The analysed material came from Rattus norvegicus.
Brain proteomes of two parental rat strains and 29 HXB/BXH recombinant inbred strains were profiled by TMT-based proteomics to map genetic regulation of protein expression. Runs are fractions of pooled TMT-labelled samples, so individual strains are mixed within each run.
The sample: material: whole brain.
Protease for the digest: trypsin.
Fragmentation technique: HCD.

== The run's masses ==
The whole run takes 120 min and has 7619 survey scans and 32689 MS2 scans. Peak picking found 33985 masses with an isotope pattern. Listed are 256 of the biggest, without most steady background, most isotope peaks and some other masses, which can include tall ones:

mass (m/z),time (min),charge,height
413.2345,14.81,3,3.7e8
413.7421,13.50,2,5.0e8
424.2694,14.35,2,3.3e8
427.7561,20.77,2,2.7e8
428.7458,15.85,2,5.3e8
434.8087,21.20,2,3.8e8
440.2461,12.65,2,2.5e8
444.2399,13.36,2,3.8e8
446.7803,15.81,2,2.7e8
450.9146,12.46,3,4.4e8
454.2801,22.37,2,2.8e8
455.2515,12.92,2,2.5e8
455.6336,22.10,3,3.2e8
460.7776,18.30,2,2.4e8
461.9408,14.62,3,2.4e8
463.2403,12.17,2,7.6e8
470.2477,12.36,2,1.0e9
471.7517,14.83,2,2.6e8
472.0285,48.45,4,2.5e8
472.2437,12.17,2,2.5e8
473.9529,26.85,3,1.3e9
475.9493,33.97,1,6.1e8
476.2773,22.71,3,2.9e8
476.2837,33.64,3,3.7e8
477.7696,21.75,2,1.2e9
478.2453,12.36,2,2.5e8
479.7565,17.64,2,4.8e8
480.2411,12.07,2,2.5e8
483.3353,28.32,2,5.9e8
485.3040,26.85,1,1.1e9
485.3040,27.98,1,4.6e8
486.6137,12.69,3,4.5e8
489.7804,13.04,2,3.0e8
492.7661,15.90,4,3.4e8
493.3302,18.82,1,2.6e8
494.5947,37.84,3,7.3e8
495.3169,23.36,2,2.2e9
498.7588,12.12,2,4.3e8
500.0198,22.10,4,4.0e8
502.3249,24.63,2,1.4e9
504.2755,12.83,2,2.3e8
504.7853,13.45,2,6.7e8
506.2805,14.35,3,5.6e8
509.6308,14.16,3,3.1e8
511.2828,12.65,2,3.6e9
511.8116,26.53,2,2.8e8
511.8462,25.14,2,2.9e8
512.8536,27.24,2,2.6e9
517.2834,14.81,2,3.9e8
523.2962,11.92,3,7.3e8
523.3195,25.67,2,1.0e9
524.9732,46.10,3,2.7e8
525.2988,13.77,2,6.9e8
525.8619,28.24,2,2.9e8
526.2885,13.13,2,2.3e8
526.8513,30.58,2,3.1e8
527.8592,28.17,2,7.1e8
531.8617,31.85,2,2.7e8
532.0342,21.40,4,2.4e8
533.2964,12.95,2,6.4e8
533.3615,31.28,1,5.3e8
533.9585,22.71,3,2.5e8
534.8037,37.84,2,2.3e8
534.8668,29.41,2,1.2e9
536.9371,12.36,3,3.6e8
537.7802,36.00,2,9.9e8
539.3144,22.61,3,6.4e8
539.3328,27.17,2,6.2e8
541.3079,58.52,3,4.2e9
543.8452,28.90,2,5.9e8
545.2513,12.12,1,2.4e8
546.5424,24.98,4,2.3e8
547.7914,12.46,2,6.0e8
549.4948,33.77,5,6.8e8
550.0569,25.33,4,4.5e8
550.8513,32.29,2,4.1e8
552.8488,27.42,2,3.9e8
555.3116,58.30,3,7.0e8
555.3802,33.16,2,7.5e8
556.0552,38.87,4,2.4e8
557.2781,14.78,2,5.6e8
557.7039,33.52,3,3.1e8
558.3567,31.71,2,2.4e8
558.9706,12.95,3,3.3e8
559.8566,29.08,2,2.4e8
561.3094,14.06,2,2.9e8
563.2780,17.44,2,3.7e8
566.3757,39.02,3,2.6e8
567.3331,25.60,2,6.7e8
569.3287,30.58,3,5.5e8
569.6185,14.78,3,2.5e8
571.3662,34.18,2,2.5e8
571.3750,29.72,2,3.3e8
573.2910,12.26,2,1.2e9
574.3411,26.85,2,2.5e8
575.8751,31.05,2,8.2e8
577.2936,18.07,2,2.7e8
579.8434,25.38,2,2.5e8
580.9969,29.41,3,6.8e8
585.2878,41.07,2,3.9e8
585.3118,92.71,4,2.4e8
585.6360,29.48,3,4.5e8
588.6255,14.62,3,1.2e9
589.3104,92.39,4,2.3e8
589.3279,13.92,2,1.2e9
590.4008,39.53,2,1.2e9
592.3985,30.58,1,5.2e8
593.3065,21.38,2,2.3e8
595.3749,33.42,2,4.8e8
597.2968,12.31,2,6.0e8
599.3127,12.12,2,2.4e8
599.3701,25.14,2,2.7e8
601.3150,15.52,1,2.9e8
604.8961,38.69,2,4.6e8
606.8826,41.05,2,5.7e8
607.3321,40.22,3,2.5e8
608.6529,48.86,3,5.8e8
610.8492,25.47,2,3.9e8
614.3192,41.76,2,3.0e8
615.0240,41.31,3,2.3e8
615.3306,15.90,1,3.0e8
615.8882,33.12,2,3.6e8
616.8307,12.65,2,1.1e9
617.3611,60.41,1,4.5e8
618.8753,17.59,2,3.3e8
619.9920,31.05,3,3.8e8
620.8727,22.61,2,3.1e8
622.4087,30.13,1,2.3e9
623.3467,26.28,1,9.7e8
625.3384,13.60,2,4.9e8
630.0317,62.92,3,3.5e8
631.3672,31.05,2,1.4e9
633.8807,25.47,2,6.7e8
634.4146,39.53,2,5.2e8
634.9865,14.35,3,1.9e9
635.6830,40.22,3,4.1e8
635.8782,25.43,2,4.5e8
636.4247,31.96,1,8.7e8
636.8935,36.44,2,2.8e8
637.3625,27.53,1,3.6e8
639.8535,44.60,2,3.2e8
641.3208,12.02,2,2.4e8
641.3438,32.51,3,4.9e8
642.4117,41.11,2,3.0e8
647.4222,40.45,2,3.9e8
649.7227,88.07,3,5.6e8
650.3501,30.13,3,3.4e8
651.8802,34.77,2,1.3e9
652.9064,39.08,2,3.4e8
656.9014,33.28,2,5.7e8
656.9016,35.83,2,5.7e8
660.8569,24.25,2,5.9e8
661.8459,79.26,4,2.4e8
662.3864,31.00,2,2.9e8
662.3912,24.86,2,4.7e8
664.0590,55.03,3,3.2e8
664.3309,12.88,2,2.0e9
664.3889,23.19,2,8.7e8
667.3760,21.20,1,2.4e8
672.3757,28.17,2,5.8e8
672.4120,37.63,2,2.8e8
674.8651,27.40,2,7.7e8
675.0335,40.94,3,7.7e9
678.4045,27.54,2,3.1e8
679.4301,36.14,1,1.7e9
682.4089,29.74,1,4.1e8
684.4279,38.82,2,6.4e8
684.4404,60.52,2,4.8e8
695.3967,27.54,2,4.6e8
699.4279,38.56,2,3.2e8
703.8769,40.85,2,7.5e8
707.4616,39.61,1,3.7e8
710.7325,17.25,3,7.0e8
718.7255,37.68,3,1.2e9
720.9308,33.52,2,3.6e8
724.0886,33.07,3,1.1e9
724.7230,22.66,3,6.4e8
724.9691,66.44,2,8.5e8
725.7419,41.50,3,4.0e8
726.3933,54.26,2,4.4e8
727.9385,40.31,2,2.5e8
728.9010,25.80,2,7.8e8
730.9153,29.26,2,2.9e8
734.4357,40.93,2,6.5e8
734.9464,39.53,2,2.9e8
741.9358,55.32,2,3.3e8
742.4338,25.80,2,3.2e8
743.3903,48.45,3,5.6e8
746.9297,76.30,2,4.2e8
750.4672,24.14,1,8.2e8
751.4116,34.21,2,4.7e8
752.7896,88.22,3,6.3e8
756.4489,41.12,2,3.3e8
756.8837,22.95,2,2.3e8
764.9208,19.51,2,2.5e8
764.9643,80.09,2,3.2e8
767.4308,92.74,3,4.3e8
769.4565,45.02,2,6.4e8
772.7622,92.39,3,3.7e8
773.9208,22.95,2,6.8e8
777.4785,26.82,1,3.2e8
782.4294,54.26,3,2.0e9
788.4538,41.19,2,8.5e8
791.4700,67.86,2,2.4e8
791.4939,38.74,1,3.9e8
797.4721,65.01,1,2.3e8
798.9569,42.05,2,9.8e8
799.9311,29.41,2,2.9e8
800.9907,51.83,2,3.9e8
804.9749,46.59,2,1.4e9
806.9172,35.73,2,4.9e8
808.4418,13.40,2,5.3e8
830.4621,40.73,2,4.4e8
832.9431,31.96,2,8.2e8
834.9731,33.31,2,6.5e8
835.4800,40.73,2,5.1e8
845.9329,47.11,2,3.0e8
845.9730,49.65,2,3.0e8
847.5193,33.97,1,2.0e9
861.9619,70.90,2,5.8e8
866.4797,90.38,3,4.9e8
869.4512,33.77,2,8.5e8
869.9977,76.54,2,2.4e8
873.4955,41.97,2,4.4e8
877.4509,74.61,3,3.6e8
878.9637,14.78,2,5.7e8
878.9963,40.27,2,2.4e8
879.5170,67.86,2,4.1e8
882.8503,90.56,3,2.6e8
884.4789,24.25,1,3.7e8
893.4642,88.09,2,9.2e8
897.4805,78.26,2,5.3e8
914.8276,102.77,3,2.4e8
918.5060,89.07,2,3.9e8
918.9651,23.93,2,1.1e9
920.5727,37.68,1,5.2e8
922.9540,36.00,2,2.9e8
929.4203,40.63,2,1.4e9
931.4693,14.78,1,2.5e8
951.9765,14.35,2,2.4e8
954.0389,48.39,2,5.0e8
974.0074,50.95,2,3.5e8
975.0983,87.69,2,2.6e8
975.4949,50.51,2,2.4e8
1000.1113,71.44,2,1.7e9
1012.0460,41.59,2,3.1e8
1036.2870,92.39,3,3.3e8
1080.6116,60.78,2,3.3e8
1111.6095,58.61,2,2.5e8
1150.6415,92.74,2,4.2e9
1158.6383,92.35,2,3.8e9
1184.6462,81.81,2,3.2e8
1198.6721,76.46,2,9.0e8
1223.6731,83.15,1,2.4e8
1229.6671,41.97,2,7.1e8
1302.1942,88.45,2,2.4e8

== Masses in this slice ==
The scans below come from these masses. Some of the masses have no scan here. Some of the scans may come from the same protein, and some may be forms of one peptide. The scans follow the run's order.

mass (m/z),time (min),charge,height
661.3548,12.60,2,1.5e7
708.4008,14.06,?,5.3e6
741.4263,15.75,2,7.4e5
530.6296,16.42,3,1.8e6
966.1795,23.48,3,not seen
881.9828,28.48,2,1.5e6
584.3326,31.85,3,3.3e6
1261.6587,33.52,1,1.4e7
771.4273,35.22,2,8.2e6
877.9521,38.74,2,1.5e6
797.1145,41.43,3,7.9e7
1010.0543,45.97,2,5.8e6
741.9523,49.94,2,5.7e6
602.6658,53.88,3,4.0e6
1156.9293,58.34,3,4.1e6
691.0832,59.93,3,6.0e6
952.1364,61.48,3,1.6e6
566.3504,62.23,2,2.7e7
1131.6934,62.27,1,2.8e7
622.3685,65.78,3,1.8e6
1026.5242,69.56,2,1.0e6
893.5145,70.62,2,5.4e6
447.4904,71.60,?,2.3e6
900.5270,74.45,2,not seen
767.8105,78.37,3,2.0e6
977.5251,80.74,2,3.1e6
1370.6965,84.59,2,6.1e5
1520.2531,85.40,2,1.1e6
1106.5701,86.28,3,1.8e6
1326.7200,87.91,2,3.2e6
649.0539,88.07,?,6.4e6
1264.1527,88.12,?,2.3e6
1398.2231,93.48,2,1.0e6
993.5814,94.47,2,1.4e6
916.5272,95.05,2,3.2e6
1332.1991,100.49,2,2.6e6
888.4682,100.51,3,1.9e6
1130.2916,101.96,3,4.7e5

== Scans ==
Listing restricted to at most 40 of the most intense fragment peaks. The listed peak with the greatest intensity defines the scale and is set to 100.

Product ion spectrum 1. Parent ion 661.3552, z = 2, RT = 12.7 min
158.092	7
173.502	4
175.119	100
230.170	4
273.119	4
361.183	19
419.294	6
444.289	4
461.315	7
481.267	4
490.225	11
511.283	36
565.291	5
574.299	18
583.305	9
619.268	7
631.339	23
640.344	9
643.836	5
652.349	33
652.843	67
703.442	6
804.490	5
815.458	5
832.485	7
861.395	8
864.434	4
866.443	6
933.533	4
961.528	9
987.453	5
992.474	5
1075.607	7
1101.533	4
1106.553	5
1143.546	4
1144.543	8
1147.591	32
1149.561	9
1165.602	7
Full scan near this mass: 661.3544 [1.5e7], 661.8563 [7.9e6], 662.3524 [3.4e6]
Assigned peaks:
158.092	y1-NH3
175.119	y1
273.119	y2-NH3
361.183	y3
461.315	b1
481.267	b5^2
490.225	y4
565.291	b7-H2O^2
574.299	b7^2
619.268	y5
652.349	precursor-H2O^2
652.843	precursor-NH3^2
703.442	b3
804.490	a4
815.458	b4-NH3
832.485	b4
861.395	y7
933.533	a5
961.528	b5
1147.591	b7
Rank 1: (+304.21)-RLEEEADR
Probability: 98%

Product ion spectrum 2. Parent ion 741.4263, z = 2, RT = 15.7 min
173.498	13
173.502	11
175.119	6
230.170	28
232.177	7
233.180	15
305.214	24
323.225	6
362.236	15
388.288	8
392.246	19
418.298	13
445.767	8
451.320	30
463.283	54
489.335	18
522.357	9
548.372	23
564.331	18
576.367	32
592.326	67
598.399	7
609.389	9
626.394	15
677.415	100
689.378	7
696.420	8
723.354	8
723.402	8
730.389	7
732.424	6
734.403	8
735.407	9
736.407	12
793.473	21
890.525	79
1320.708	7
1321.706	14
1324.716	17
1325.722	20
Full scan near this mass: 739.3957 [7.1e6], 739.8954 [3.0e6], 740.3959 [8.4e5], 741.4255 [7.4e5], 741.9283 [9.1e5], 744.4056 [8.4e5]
Assigned peaks:
305.214	intact tag
362.236	b1
445.767	y6^2
451.320	y1
463.283	b2
522.357	y2
564.331	a3
592.326	b3
609.389	y3
689.378	b4
696.420	y4
732.424	precursor-H2O^2
793.473	y5
890.525	y6
Rank 1: (+304.21)-GTEPPSSAK(+304.21)
Probability: 99%

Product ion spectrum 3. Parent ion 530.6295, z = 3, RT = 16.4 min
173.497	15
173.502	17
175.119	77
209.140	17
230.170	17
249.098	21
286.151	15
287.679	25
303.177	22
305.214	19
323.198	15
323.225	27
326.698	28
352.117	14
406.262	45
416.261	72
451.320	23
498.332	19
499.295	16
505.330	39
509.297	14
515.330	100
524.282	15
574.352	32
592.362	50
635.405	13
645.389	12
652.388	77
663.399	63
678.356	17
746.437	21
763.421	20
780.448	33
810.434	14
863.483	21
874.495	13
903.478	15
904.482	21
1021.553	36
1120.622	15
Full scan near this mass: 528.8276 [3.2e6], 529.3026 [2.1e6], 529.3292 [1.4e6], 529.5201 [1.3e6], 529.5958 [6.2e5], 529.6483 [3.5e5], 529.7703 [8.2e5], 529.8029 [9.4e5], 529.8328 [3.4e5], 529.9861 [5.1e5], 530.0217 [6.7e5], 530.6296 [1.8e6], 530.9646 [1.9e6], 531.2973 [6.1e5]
Assigned peaks:
175.119	y1
286.151	y2-NH3
303.177	y2
305.214	intact tag
326.698	y5^2
406.262	b1
416.261	y3
505.330	b2
509.297	precursor-CH4SO^3
515.330	y4
574.352	b3-H2O
592.362	b3
635.405	a4
645.389	b4-H2O
652.388	y5
663.399	b4
746.437	b5-CH4SO
763.421	y6-NH3
780.448	y6
810.434	b5
863.483	y7-CH4SO
874.495	b6-CH4SO
1021.553	y9-CH4SO
1120.622	y10-CH4SO
Rank 1: (+304.21)-TVSAM(+15.99)QHVLQR
Probability: 99%

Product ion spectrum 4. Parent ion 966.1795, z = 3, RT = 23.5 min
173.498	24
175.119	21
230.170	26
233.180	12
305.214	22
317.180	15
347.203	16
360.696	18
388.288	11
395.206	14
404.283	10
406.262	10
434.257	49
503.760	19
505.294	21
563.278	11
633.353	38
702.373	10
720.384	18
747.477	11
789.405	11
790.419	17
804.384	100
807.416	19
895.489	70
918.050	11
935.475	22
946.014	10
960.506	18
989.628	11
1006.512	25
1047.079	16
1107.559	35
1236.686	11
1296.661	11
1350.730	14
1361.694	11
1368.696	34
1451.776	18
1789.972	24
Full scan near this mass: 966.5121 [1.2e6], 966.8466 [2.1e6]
Assigned peaks:
175.119	y1
305.214	intact tag
347.203	y3
406.262	a1
434.257	b1
505.294	b2
563.278	y5
633.353	b3
702.373	b4-H2O
720.384	b4
789.405	b5-H2O
790.419	y12^2
804.384	y8
807.416	b5
895.489	y14^2
935.475	b6
946.014	y15^2
960.506	precursor-NH3^3
1006.512	b7
1047.079	b14^2
1107.559	b8
1236.686	y9
1350.730	y10
1451.776	y11
1789.972	y14
Rank 1: (+304.21)-EAQSSQATPLQTNK(+304.21)PGSSEATR
Probability: 99%

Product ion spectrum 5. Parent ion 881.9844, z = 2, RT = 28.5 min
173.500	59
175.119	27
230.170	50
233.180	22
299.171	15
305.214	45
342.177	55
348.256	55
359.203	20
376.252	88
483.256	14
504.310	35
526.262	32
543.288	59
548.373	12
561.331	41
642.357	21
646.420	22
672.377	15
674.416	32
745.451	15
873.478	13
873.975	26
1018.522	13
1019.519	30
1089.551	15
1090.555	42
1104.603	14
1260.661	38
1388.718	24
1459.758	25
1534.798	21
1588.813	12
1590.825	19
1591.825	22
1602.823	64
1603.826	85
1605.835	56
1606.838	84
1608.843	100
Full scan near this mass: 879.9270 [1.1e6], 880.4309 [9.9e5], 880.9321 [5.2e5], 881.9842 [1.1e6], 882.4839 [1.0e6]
Assigned peaks:
175.119	y1
299.171	QGL internal
305.214	intact tag
342.177	y3-NH3
348.256	a1
359.203	y3
376.252	b1
504.310	b2
526.262	y5-NH3
543.288	y5
561.331	b3
642.357	y6
646.420	a4
674.416	b4
745.451	b5
873.478	precursor-NH3^2
1018.522	y10
1089.551	y11
Rank 1: (+304.21)-AQGLASTSTVPSPSR
Probability: 99%

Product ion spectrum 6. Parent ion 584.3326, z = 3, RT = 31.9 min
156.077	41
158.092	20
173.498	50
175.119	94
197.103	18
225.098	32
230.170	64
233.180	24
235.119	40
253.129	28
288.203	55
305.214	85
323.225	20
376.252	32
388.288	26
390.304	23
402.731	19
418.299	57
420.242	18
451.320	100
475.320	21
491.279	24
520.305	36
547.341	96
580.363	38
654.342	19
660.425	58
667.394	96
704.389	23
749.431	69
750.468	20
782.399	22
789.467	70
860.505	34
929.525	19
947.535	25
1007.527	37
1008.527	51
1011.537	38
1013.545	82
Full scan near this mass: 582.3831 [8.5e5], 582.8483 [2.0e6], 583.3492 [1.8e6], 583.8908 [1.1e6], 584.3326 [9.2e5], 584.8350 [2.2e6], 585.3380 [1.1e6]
Assigned peaks:
305.214	intact tag
390.304	a1
402.731	y4^2
418.299	b1
451.320	y1
547.341	b2
580.363	y2
660.425	b3
667.394	y3
789.467	b4
860.505	b5
929.525	b6-H2O
947.535	b6
Rank 1: (+304.21)-LEIEASHSEK(+304.21)
Probability: 99%

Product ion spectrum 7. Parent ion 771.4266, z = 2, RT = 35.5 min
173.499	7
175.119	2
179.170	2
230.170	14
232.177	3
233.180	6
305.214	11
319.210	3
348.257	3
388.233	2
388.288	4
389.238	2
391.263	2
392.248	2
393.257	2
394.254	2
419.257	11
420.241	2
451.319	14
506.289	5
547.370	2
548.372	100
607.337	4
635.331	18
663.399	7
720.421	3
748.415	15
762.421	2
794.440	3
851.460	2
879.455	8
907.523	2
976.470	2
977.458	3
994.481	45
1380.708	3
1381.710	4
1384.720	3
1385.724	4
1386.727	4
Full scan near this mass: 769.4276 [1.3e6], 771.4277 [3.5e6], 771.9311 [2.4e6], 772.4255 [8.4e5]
Assigned peaks:
305.214	intact tag
391.263	a1
419.257	b1
451.319	y1
506.289	b2
548.372	y2
607.337	a3
635.331	b3
663.399	y3
720.421	a4
748.415	b4
762.421	precursor-H2O^2
794.440	y4
851.460	a5
879.455	b5
907.523	y5
976.470	b6-H2O
977.458	b6-NH3
994.481	b6
Rank 1: (+304.21)-NSELMDPK(+304.21)
Probability: 99%

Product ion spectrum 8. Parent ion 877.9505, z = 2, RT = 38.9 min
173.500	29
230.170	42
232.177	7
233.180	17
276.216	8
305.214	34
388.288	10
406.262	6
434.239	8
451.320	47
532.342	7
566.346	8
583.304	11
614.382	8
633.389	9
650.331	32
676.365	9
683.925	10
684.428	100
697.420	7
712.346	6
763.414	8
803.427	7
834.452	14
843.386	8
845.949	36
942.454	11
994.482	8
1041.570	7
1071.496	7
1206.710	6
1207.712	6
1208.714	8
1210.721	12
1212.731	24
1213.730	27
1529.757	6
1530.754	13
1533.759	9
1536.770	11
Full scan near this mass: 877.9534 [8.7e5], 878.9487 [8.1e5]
Assigned peaks:
305.214	intact tag
406.262	b1
451.320	y1
614.382	y2
650.331	b3
697.420	y3-CH4SO
763.414	b4
834.452	b5
845.949	precursor-CH4SO^2
994.482	b6
1041.570	y6-CH4SO
Rank 1: (+304.21)-TEDLAC(+57.02)M(+15.99)YK(+304.21)
Probability: 99%
Probable co-eluting peptide: (+304.21)-YDEMVESM(+15.99)K(+304.21), charge 2, m/z 878.44; its peaks: b2 583.304, b3 712.346, b4 843.386, b5 942.454, b6 1071.496

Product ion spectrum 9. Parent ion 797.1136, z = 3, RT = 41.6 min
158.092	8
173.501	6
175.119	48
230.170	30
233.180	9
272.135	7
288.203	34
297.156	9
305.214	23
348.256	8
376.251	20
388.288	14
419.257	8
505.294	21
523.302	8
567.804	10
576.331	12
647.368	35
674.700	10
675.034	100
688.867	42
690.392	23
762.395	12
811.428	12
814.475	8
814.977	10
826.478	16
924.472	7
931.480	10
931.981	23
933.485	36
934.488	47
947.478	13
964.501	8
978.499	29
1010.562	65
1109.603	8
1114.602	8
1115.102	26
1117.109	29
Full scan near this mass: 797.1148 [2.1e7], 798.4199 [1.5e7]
Assigned peaks:
158.092	y1-NH3
175.119	y1
288.203	y2
297.156	PAQ internal
305.214	intact tag
348.256	a1
376.251	b1
505.294	b2
576.331	b3
690.392	b8^2
762.395	b5
814.475	y12^2
814.977	y12^2+i
826.478	y7
947.478	b7
1010.562	y9
Rank 1: (+304.21)-AEAGEGQK(+304.21)PSPAQLELR
Probability: 99%

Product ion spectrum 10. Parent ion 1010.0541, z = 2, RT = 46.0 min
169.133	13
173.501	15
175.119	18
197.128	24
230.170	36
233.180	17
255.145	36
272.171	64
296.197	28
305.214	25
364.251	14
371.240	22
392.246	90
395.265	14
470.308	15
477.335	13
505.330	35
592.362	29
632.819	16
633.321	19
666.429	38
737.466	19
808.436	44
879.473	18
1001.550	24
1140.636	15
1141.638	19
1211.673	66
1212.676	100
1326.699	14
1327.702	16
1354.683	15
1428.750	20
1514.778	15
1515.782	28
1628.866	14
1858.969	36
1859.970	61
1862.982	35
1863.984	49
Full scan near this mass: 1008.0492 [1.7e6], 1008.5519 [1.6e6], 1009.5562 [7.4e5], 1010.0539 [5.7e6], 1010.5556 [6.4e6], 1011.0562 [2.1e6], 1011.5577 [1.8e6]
Assigned peaks:
169.133	PV-CO internal
175.119	y1
197.128	PV internal
255.145	y2-NH3
272.171	y2
296.197	PVV internal
305.214	intact tag
364.251	a1
371.240	y3
392.246	b1
395.265	PVVV internal
470.308	y4
477.335	a2
505.330	b2
592.362	b3
666.429	y6
737.466	y7
808.436	b5
879.473	b6
1001.550	precursor-NH3^2
1140.636	y11
1141.638	y11+i
1211.673	y12
1326.699	y13
1327.702	y13+i
1514.778	y15
Rank 1: (+304.21)-SLSTDASTNTAPVVVPR
Probability: 99%

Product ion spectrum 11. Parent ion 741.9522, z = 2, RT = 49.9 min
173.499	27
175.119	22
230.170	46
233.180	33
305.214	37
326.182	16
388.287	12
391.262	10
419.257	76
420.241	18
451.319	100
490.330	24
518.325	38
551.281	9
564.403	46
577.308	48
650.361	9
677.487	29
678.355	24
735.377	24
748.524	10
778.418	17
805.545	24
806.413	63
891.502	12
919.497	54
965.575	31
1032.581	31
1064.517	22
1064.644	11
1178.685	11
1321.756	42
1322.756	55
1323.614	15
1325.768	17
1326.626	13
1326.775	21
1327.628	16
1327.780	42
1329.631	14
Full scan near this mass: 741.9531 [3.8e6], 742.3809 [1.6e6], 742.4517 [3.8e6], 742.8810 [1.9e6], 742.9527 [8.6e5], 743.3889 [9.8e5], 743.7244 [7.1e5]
Assigned peaks:
305.214	intact tag
391.262	a1
419.257	b1
451.319	y1
490.330	a2
518.325	b2
564.403	y2
650.361	a3
677.487	y3
678.355	b3
735.377	b4
748.524	y4
778.418	a5
805.545	y5
806.413	b5
891.502	a6
919.497	b6
965.575	y6
1032.581	b7
1064.644	y7
Rank 1: (+304.21)-NVC(+57.02)GALLK(+304.21)
Probability: 99%

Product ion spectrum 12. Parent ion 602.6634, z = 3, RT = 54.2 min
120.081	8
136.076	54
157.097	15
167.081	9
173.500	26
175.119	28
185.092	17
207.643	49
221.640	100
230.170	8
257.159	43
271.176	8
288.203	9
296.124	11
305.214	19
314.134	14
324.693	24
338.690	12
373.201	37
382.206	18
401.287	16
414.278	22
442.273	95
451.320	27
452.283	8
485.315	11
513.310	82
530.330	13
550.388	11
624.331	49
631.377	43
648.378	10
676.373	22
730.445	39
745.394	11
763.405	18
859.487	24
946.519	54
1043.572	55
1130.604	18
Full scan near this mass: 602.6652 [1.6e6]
Assigned peaks:
136.076	imm. Y
157.097	SP-CO internal
167.081	SP-H2O internal
175.119	y1
185.092	SP internal
221.640	b1^2
257.159	b2^2
271.176	y2-NH3
288.203	y2
296.124	PSE-H2O internal
305.214	intact tag
314.134	PSE internal
338.690	b3^2
373.201	b4-H2O^2
382.206	b4^2
401.287	y3
414.278	a1
442.273	b1
485.315	a2
513.310	b2
530.330	y4
631.377	y5
648.378	a3
676.373	b3
730.445	y6
745.394	b4-H2O
763.405	b4
859.487	y7
946.519	y8
1043.572	y9
1130.604	y10
Rank 1: (+304.21)-HAYSPSEVTEILR
Probability: 99%

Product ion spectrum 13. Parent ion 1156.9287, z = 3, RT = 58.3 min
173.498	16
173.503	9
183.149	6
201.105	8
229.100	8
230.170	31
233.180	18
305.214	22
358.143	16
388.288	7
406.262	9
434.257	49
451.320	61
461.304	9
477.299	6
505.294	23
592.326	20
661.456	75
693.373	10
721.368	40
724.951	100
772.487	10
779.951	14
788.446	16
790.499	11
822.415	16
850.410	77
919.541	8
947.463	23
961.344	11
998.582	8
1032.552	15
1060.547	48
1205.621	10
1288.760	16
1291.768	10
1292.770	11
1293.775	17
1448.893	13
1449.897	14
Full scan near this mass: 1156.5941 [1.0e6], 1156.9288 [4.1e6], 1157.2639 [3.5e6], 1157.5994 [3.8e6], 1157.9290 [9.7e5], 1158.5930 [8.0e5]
Assigned peaks:
201.105	PM-CO internal
229.100	PM internal
305.214	intact tag
358.143	PME internal
406.262	a1
434.257	b1
451.320	y1
477.299	a2
505.294	b2
592.326	b3
661.456	y3
693.373	a4
721.368	b4
724.951	y7^2
772.487	y4-H2O
788.446	PK(+304.21)EE internal
790.499	y4
822.415	a5
850.410	b5
919.541	y5
947.463	b6
998.582	PK(+304.21)EEPI internal
1032.552	a7
1060.547	b7
1448.893	y7
1449.897	y7+i
Rank 1: (+304.21)-EASEEPLPMETEEEDPK(+304.21)EEPIK(+304.21)
Probability: 99%

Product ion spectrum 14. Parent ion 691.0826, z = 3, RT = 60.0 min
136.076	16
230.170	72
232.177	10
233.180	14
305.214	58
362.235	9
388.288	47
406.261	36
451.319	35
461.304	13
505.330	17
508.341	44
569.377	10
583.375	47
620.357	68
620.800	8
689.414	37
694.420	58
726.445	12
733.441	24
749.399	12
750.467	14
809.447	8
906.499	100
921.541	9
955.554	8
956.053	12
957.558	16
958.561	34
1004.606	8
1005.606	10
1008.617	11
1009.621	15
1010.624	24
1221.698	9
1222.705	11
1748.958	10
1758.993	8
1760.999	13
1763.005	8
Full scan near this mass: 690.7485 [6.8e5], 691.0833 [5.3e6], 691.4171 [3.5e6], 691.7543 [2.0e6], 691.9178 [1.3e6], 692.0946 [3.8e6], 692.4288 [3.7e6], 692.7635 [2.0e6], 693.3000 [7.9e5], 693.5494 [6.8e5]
Assigned peaks:
305.214	intact tag
406.261	b1
451.319	y1
505.330	b2
508.341	y2
583.375	b5^2
620.357	b3
689.414	b7^2
694.420	y3
726.445	y7^2
733.441	b4
809.447	y4
906.499	y5
Rank 1: (+304.21)-TVDLK(+304.21)PDWGK(+304.21)
Probability: 99%

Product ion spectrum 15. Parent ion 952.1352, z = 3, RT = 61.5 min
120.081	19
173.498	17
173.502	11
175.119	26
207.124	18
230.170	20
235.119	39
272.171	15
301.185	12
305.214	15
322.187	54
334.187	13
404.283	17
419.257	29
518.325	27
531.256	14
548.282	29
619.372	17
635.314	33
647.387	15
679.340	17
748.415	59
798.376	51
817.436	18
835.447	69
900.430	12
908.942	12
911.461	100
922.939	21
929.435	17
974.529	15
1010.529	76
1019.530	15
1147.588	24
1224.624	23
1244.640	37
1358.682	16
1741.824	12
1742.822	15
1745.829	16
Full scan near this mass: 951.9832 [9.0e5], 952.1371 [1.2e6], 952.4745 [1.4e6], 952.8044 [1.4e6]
Assigned peaks:
120.081	imm. F
175.119	y1
207.124	PH-CO internal
235.119	PH internal
305.214	intact tag
322.187	y2
334.187	PHV internal
419.257	b1
518.325	b2
531.256	y4-NH3
548.282	y4
619.372	b3
635.314	y5
748.415	b4
798.376	y6
817.436	b5-H2O
835.447	b5
911.461	y7
922.939	b15^2
1010.529	y8
1019.530	b7
1147.588	y9
1244.640	y10
1358.682	y11
Rank 1: (+304.21)-NVTESPSFSAGDNPHVLYSPEFR
Probability: 99%
Probable co-eluting peptide: (+304.21)-VC(+57.02)DSYPTELYVPR, charge 2, m/z 951.98; its peaks: y2 272.171, y5 647.387, b3 679.340, b5 929.435, y8 974.529, y10 1224.624

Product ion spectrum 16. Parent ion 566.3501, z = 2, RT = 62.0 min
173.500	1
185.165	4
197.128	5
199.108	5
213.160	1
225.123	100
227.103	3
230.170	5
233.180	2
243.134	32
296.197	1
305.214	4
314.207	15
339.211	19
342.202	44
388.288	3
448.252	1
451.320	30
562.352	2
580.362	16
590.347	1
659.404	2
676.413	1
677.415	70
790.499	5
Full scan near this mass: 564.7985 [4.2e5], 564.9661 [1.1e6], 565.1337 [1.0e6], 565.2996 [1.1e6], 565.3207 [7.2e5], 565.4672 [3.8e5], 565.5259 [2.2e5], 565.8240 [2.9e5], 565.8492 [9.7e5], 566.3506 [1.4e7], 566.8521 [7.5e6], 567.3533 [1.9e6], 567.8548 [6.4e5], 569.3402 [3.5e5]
Assigned peaks:
185.165	LV-CO internal
199.108	PE-CO internal
213.160	LV internal
225.123	b2-H2O
227.103	PE internal
243.134	b2
305.214	intact tag
314.207	a3
342.202	b3
451.320	y1
562.352	y2-H2O
580.362	y2
659.404	y3-H2O
677.415	y3
790.499	y4
Rank 1: (+42.01)-SLVIPEK(+304.21)
Probability: 99%

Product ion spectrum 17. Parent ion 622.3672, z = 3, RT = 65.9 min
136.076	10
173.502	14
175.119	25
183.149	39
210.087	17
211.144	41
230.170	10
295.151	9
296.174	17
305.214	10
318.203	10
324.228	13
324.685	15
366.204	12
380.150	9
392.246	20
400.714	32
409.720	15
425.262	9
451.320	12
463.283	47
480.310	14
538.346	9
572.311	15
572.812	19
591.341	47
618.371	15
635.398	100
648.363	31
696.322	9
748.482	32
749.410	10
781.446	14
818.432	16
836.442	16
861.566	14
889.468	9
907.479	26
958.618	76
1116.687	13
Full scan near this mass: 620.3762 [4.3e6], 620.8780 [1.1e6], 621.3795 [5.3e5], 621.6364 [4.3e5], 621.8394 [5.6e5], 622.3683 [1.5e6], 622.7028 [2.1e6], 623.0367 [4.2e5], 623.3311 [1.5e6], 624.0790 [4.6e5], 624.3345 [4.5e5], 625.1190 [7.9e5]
Assigned peaks:
175.119	y1
183.149	PL-CO internal
211.144	PL internal
295.151	y2-NH3
305.214	intact tag
318.203	y5^2
324.228	PLL internal
392.246	b1
425.262	y3
463.283	b2
538.346	y4
591.341	b3
618.371	y5-NH3
635.398	y5
648.363	b4
748.482	y6
749.410	b5
818.432	b6-H2O
836.442	b6
861.566	y7
889.468	b7-H2O
907.479	b7
958.618	y8
1116.687	y10
Rank 1: (+304.21)-SAQGTSAPLLPLLHR
Probability: 99%

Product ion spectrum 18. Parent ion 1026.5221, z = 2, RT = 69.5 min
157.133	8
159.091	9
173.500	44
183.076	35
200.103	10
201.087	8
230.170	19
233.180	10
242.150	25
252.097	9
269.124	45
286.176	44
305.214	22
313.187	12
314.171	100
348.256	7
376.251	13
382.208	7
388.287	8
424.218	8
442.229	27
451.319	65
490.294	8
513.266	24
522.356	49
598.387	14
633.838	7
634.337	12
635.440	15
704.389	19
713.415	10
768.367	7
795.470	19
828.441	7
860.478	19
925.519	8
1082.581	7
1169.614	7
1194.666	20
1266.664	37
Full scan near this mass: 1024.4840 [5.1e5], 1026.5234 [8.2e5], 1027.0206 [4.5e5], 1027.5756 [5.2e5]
Assigned peaks:
159.091	imm. W
183.076	b2-H2O
200.103	QA internal
201.087	b2
242.150	IQ internal
286.176	a3
305.214	intact tag
313.187	AIQ internal
314.171	b3
424.218	b4-H2O
442.229	b4
451.319	y1
513.266	b5
522.356	y2
633.838	y9^2
635.440	y3
768.367	b7-H2O
795.470	y4
1082.581	y7
1169.614	y8
1266.664	y9
Rank 1: (+42.01)-SAIQASWPSGTEC(+57.02)IAK(+304.21)
Probability: 99%

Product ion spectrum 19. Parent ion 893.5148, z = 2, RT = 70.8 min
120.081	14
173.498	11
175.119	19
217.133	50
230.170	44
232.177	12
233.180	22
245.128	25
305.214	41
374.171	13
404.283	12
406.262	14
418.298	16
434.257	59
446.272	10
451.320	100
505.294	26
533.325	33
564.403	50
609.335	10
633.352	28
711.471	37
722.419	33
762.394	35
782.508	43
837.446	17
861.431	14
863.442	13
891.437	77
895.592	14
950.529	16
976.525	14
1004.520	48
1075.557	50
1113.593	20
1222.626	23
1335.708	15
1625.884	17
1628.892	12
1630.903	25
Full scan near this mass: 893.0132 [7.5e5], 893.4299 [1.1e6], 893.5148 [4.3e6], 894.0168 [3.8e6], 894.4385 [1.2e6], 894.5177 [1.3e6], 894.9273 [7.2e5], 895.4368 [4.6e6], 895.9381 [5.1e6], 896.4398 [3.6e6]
Assigned peaks:
120.081	imm. F
305.214	intact tag
406.262	a1
434.257	b1
451.320	y1
505.294	b2
564.403	y2
633.352	b3
711.471	y3
762.394	b4
782.508	y4
863.442	a5
891.437	b5
895.592	y5
976.525	a6
1004.520	b6
1075.557	b7
1222.626	b8
1335.708	b9
Rank 1: (+304.21)-EAQEEIAFLK(+304.21)
Probability: 99%

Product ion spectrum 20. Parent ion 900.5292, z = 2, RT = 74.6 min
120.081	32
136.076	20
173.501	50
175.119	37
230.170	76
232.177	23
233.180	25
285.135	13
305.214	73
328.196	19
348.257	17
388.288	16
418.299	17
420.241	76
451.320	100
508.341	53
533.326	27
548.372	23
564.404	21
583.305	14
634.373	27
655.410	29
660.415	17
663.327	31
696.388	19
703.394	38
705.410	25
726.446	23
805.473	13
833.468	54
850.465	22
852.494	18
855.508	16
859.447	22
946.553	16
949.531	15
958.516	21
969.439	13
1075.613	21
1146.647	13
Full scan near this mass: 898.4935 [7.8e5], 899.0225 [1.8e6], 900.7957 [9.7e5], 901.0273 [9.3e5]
Assigned peaks:
120.081	imm. F
305.214	intact tag
420.241	b1
451.320	y1
508.341	y2
533.326	b2
634.373	b3
655.410	y3
705.410	b4
726.446	y4
805.473	a5
833.468	b5
946.553	b6
Rank 1: (+304.21)-DLTAQIQAFGK(+304.21)
Probability: 99%

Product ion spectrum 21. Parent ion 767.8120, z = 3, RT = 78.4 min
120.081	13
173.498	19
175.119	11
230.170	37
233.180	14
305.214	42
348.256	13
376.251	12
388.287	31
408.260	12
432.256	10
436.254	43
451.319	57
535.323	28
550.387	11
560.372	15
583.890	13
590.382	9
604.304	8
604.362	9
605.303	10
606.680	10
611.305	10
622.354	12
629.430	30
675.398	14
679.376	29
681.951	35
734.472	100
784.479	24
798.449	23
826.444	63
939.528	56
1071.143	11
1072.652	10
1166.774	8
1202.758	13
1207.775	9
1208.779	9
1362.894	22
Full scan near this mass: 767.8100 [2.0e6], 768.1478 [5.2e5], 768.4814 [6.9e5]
Assigned peaks:
120.081	imm. F
305.214	intact tag
408.260	a1
436.254	b1
451.319	y1
535.323	b2
550.387	y2
583.890	y5^2
622.354	b3
629.430	PVK(+304.21) internal
679.376	b4
681.951	y7^2
734.472	y4
784.479	b9^2
798.449	a5
826.444	b5
939.528	b6
1166.774	y5
1362.894	y7
Rank 1: (+304.21)-MVSGFIPVK(+304.21)PSVK(+304.21)
Probability: 99%

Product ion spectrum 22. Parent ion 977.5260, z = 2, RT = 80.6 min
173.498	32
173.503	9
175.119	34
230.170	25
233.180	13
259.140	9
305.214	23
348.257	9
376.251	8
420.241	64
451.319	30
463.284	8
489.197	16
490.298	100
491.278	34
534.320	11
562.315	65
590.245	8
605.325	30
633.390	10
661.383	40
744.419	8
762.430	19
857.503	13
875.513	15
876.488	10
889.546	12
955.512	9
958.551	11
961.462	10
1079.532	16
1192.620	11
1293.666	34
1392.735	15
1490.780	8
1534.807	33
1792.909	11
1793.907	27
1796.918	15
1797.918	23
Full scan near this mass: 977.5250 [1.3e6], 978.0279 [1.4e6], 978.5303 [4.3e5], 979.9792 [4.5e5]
Assigned peaks:
175.119	y1
259.140	y2-NH3
305.214	intact tag
420.241	b1
463.284	a2
489.197	PFED internal
490.298	y4
491.278	b2
534.320	a3
562.315	b3
590.245	PFEDT internal
605.325	y5
633.390	a4
661.383	b4
744.419	b5-H2O
762.430	b5
857.503	b6-H2O
875.513	b6
958.551	b7-H2O
961.462	y8-NH3
1079.532	y9
1192.620	y10
1293.666	y11
1392.735	y12
1534.807	y14
Rank 1: (+304.21)-DAAVTLTPFEDTLTR
Probability: 99%

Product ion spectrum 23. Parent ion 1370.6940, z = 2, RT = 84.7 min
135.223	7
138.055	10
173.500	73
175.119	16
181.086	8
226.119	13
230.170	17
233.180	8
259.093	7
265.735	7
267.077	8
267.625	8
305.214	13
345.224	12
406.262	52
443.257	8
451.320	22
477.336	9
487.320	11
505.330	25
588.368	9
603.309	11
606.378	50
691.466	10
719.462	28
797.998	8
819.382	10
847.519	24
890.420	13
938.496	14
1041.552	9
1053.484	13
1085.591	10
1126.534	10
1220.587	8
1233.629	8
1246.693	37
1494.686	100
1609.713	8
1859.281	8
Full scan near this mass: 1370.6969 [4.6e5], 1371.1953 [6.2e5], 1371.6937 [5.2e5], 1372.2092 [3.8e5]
Assigned peaks:
175.119	y1
259.093	EE internal
305.214	intact tag
345.224	y3
406.262	b1
477.336	a2
487.320	b2-H2O
505.330	b2
588.368	b3-H2O
603.309	y5
606.378	b3
691.466	a4
719.462	b4
819.382	y7
847.519	b5
890.420	y8
1053.484	y9
1220.587	y11-NH3
1246.693	b9
1494.686	y13
1609.713	y14
Rank 1: (+304.21)-TVTLQGNLDPC(+57.02)ALYASEEEIGR
Probability: 99%

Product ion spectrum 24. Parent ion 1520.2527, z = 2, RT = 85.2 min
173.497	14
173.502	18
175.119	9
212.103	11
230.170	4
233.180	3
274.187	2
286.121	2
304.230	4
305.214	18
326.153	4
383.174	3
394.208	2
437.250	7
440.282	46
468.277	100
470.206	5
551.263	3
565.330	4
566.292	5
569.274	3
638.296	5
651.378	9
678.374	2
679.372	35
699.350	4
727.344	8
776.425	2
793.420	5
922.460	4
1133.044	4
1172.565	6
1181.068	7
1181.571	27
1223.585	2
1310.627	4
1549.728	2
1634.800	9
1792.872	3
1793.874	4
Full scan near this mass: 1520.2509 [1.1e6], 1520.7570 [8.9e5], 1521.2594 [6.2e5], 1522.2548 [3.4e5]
Assigned peaks:
175.119	y1
212.103	PN internal
274.187	y2
286.121	PMG internal
305.214	intact tag
326.153	PPM internal
383.174	PPMG internal
437.250	y3
440.282	a1
468.277	b1
470.206	PPMGS internal
565.330	b2
566.292	y4
569.274	PPMGSV internal
651.378	a3
679.372	b3
776.425	b4
793.420	y6
922.460	y7
1172.565	y22-NH3^2
1181.068	y22^2
1223.585	y10
1310.627	y11
1634.800	y14
1792.872	y16
1793.874	y16+i
Rank 1: (+304.21)-YPNPPMGSVSAPNLSTAEENLEYVR
Probability: 95%

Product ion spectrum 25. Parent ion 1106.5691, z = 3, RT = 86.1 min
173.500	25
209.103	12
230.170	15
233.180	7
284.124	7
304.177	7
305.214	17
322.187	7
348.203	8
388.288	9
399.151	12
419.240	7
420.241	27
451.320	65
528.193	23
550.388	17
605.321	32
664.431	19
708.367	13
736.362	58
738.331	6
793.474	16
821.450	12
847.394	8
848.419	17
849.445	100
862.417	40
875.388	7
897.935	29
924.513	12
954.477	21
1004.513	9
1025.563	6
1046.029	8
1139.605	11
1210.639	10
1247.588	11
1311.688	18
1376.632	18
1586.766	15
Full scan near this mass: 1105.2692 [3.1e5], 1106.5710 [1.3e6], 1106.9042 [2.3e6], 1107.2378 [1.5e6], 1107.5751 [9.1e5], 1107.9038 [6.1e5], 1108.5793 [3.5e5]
Assigned peaks:
209.103	HA internal
284.124	PGE internal
305.214	intact tag
322.187	LHA internal
348.203	PLH internal
399.151	PGED internal
419.240	PLHA internal
420.241	b1
451.320	y1
528.193	PGEDE internal
550.388	y2
605.321	b3
664.431	y3
708.367	a4
736.362	b4
793.474	y4
821.450	a5
849.445	b5
862.417	b13^2
897.935	b14^2
924.513	y5
954.477	b15^2
1025.563	y6
1046.029	b17-NH3^2
1139.605	y7
1210.639	y8
1247.588	b9
1311.688	y9
1376.632	b10
1586.766	b12
Rank 1: (+304.21)-DGQMLPGEDEPLHALVTANTMENVK(+304.21)
Probability: 99%

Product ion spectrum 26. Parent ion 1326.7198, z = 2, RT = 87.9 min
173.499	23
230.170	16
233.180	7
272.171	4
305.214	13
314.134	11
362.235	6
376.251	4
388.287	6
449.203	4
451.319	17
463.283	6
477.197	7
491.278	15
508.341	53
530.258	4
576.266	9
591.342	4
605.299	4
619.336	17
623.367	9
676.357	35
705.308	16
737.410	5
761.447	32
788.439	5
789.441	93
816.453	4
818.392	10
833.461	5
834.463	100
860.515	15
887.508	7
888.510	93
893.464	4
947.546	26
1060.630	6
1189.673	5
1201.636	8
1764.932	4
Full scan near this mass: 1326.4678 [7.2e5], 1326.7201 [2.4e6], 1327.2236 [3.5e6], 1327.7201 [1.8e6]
Assigned peaks:
305.214	intact tag
314.134	PTD internal
362.235	b1
451.319	y1
463.283	a2
477.197	PTDY internal
491.278	b2
508.341	y2
576.266	PTDYV internal
591.342	a3
619.336	b3
623.367	y3
676.357	b4
705.308	PTDYVE internal
737.410	y4
761.447	a5
789.441	b5
816.453	y5-H2O
834.463	y5
860.515	a6
888.510	b6
947.546	y6
1060.630	y7
1189.673	y8
1201.636	b9
1764.932	y13
Rank 1: (+304.21)-GEQGLVPTDYVEILPNDGK(+304.21)
Probability: 99%

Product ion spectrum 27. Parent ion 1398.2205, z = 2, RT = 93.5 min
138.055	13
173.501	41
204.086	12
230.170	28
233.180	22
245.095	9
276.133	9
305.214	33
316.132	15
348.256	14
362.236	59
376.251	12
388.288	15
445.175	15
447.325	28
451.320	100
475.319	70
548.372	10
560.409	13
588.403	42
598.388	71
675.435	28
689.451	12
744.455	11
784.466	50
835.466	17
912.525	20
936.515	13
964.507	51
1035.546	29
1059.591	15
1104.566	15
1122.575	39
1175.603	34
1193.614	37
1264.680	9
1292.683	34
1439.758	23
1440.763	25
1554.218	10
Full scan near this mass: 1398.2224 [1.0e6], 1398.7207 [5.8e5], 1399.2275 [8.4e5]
Assigned peaks:
245.095	PM(+15.99) internal
276.133	FQ internal
305.214	intact tag
316.132	PM(+15.99)A internal
362.236	b1
445.175	PM(+15.99)AE internal
447.325	a2
451.320	y1
475.319	b2
560.409	a3
588.403	b3
598.388	y2
675.435	b4
784.466	y3
835.466	b5
912.525	y4
936.515	a6
964.507	b6
1035.546	b7
1059.591	y5
1104.566	b8-H2O
1122.575	b8
1175.603	b9-H2O
1193.614	b9
1264.680	a10
1292.683	b10
1439.758	y9-CH4SO
1440.763	y9-CH4SO+i
Rank 1: (+304.21)-GILSC(+57.02)EASAVPM(+15.99)AEFQWFK(+304.21)
Probability: 99%

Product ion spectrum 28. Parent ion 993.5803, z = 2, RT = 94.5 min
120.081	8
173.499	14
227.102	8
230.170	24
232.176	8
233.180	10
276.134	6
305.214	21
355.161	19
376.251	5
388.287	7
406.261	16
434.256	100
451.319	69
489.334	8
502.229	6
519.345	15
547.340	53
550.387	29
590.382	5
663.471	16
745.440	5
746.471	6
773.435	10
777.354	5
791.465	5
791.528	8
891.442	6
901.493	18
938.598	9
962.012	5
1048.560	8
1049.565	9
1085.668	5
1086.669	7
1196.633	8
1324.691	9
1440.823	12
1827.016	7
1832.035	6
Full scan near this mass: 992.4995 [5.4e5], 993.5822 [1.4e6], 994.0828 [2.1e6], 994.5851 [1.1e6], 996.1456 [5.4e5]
Assigned peaks:
120.081	imm. F
227.102	PE internal
276.134	QF internal
305.214	intact tag
355.161	PEQ internal
406.261	a1
434.256	b1
451.319	y1
502.229	PEQF internal
519.345	a2
547.340	b2
550.387	y2
663.471	y3
745.440	a4
773.435	b4
777.354	PEQFFQ internal
791.528	y4
901.493	b5
938.598	y5
1048.560	b6
1049.565	b6+i
1085.668	y6
Rank 1: (+304.21)-ELPEQFFQLVK(+304.21)
Probability: 99%

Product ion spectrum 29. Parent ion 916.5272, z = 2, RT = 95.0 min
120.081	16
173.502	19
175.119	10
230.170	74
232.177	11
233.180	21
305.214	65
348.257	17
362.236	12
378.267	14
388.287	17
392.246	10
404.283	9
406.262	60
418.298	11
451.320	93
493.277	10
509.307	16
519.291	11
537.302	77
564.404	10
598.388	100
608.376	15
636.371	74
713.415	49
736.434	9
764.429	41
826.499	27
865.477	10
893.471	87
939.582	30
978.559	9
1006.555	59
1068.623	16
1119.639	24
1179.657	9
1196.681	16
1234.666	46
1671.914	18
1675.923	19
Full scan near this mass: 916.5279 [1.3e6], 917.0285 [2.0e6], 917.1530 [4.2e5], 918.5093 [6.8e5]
Assigned peaks:
120.081	imm. F
305.214	intact tag
378.267	a1
406.262	b1
451.320	y1
509.307	a2
519.291	b2-H2O
537.302	b2
598.388	y2
608.376	a3
636.371	b3
713.415	y3
736.434	a4
764.429	b4
826.499	y4
865.477	a5
893.471	b5
939.582	y5
978.559	a6
1006.555	b6
1068.623	y6
1119.639	b7
1179.657	y7-NH3
1196.681	y7
1234.666	b8
Rank 1: (+304.21)-TMVQELLDFK(+304.21)
Probability: 99%

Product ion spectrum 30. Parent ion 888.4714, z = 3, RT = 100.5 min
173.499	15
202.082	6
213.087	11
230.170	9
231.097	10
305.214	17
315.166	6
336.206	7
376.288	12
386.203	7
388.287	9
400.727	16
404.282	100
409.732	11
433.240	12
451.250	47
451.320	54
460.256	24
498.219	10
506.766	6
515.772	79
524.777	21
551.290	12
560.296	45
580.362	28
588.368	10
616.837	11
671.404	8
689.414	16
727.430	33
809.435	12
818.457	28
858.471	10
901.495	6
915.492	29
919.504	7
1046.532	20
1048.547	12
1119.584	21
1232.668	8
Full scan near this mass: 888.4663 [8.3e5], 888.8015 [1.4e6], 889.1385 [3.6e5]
Assigned peaks:
202.082	SN internal
213.087	TE-H2O internal
231.097	TE internal
305.214	intact tag
315.166	SNL internal
376.288	a1
386.203	LASN internal
404.282	b1
451.320	y1
580.362	y2
588.368	b3
671.404	b4-H2O
689.414	b4
727.430	y3
818.457	b5
858.471	y4
901.495	b6-H2O
915.492	y5
919.504	b6
1046.532	y6
1048.547	b7
1119.584	b8
1232.668	b9
Rank 1: (+304.21)-VPSTETEALASNLMGMFEK(+304.21)
Probability: 99%

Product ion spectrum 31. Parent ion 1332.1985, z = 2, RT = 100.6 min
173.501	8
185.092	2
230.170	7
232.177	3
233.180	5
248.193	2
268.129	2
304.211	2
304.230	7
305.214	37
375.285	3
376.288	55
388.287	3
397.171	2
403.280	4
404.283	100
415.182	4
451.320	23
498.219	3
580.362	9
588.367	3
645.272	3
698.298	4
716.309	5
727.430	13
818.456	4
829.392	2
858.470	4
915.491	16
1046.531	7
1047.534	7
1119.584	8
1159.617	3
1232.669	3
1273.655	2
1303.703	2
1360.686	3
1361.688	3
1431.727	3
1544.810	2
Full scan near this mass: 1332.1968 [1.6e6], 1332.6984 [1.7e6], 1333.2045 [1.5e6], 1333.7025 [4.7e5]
The same neutral mass as scan 30, at another charge and at about the same time. Recurring here: that scan's b8, b9, y1, y2, y3, y4, y5 and y6.
Assigned peaks:
185.092	PS internal
305.214	intact tag
376.288	a1
404.283	b1
415.182	PSTE internal
451.320	y1
580.362	y2
588.367	b3
645.272	PSTETE internal
727.430	y3
818.456	b5
858.470	y4
915.491	y5
1046.531	y6
1047.534	y6+i
1119.584	b8
1159.617	y7
1232.669	b9
1273.655	y8
1303.703	b10
1360.686	y9
1361.688	y9+i
1431.727	y10
1544.810	y11
Rank 1: (+304.21)-VPSTETEALASNLMGMFEK(+304.21)
Probability: 99%

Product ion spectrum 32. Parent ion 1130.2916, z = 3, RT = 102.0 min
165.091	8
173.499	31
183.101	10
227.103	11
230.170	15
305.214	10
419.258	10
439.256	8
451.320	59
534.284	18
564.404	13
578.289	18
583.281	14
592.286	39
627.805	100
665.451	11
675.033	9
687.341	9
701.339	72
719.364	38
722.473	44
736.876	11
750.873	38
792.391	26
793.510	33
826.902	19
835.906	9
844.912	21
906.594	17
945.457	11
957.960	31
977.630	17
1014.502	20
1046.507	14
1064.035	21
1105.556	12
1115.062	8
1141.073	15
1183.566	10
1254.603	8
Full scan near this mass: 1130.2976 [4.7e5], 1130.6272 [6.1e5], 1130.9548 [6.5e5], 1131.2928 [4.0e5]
Assigned peaks:
227.103	PE internal
305.214	intact tag
419.258	b1
439.256	PEIV internal
451.320	y1
534.284	b2
564.404	y2
583.281	b8-H2O^2
592.286	b8^2
627.805	b9^2
665.451	y3
701.339	b10^2
719.364	b4
722.473	y4
750.873	b11^2
792.391	b12-H2O^2
793.510	y5
835.906	b13-H2O^2
844.912	b13^2
906.594	y6
945.457	b6
957.960	b15^2
977.630	y7
1014.502	b16^2
1046.507	b7
1064.035	b17^2
1105.556	b18-H2O^2
1141.073	b19-H2O^2
1183.566	b8
1254.603	b9
Rank 1: (+304.21)-NDANPETHAFVTSPEIVTALAIAGTLK(+304.21)
Probability: 99%

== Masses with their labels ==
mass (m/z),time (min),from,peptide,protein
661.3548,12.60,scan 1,(+304.21)-RLEEEADR,Cul4a
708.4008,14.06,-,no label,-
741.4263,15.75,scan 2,(+304.21)-GTEPPSSAK(+304.21),Tmem38b
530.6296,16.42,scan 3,(+304.21)-TVSAM(+15.99)QHVLQR,Pdxk
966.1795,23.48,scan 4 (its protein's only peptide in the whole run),(+304.21)-EAQSSQATPLQTNK(+304.21)PGSSEATR,Xrn1 (rests on one peptide)
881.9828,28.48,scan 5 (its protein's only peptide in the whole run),(+304.21)-AQGLASTSTVPSPSR,Zfand2b (rests on one peptide)
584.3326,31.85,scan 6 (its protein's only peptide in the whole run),(+304.21)-LEIEASHSEK(+304.21),Mtus1 (rests on one peptide)
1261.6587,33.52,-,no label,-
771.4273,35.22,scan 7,(+304.21)-NSELMDPK(+304.21),Glg1
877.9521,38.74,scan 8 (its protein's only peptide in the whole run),(+304.21)-TEDLAC(+57.02)M(+15.99)YK(+304.21),Cul3 (rests on one peptide)
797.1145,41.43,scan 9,(+304.21)-AEAGEGQK(+304.21)PSPAQLELR,Pdxk
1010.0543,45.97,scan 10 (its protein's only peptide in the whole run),(+304.21)-SLSTDASTNTAPVVVPR,Larp4b (rests on one peptide)
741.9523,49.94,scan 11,(+304.21)-NVC(+57.02)GALLK(+304.21),Afm
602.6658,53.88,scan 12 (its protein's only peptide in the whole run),(+304.21)-HAYSPSEVTEILR,Hexd (rests on one peptide)
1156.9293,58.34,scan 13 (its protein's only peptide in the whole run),(+304.21)-EASEEPLPMETEEEDPK(+304.21)EEPIK(+304.21),Tcerg1 (rests on one peptide)
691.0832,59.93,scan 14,(+304.21)-TVDLK(+304.21)PDWGK(+304.21),Stip1
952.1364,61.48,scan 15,(+304.21)-NVTESPSFSAGDNPHVLYSPEFR,Mag
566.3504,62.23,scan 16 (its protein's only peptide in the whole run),(+42.01)-SLVIPEK(+304.21),Rps18 (rests on one peptide)
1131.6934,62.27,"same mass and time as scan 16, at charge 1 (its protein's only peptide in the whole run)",(+42.01)-SLVIPEK(+304.21),Rps18 (rests on one peptide)
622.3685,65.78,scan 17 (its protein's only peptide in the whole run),(+304.21)-SAQGTSAPLLPLLHR,Herc2 (rests on one peptide)
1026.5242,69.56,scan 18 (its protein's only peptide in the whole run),(+42.01)-SAIQASWPSGTEC(+57.02)IAK(+304.21),Csk (rests on one peptide)
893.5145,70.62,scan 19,(+304.21)-EAQEEIAFLK(+304.21),Golgb1
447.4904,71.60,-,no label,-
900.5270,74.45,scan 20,(+304.21)-DLTAQIQAFGK(+304.21),Golgb1
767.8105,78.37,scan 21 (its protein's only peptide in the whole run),(+304.21)-MVSGFIPVK(+304.21)PSVK(+304.21),A1m (rests on one peptide)
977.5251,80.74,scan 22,(+304.21)-DAAVTLTPFEDTLTR,Tmem38b
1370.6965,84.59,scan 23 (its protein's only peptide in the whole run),(+304.21)-TVTLQGNLDPC(+57.02)ALYASEEEIGR,Urod (rests on one peptide)
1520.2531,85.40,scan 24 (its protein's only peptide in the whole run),(+304.21)-YPNPPMGSVSAPNLSTAEENLEYVR,Crkl (rests on one peptide)
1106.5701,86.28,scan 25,(+304.21)-DGQMLPGEDEPLHALVTANTMENVK(+304.21),Sf1
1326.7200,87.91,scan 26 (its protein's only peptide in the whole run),(+304.21)-GEQGLVPTDYVEILPNDGK(+304.21),Snx9 (rests on one peptide)
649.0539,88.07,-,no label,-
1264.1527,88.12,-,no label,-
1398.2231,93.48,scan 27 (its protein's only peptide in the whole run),(+304.21)-GILSC(+57.02)EASAVPM(+15.99)AEFQWFK(+304.21),Opcml (rests on one peptide)
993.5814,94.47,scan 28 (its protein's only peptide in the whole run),(+304.21)-ELPEQFFQLVK(+304.21),Lrrc1 (rests on one peptide)
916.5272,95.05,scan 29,(+304.21)-TMVQELLDFK(+304.21),a variant or close relative of Cul4a
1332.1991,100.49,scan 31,(+304.21)-VPSTETEALASNLMGMFEK(+304.21),Gdi1
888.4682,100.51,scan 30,(+304.21)-VPSTETEALASNLMGMFEK(+304.21),Gdi1
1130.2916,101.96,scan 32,(+304.21)-NDANPETHAFVTSPEIVTALAIAGTLK(+304.21),Aco2

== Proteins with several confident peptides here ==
- Scans 1 and 29: 2 peptides of Cullin-4A (Cul4a, B2RYJ3) or of its close relatives.
- Scans 2 and 22: 2 peptides of Trimeric intracellular cation channel type B (Tmem38b, Q68FV1). These scans cover residues 228-242 and 276-284 of its 291 residues.
- Scans 3 and 9: 2 peptides of Pyridoxal kinase (Pdxk, O35331). These scans cover residues 259-269 and 276-292 of its 312 residues.
- Scans 19 and 20: 2 peptides of Golgin B1 (Golgb1, G3V6A8). These scans cover residues 569-578 and 2698-2708 of its 3228 residues.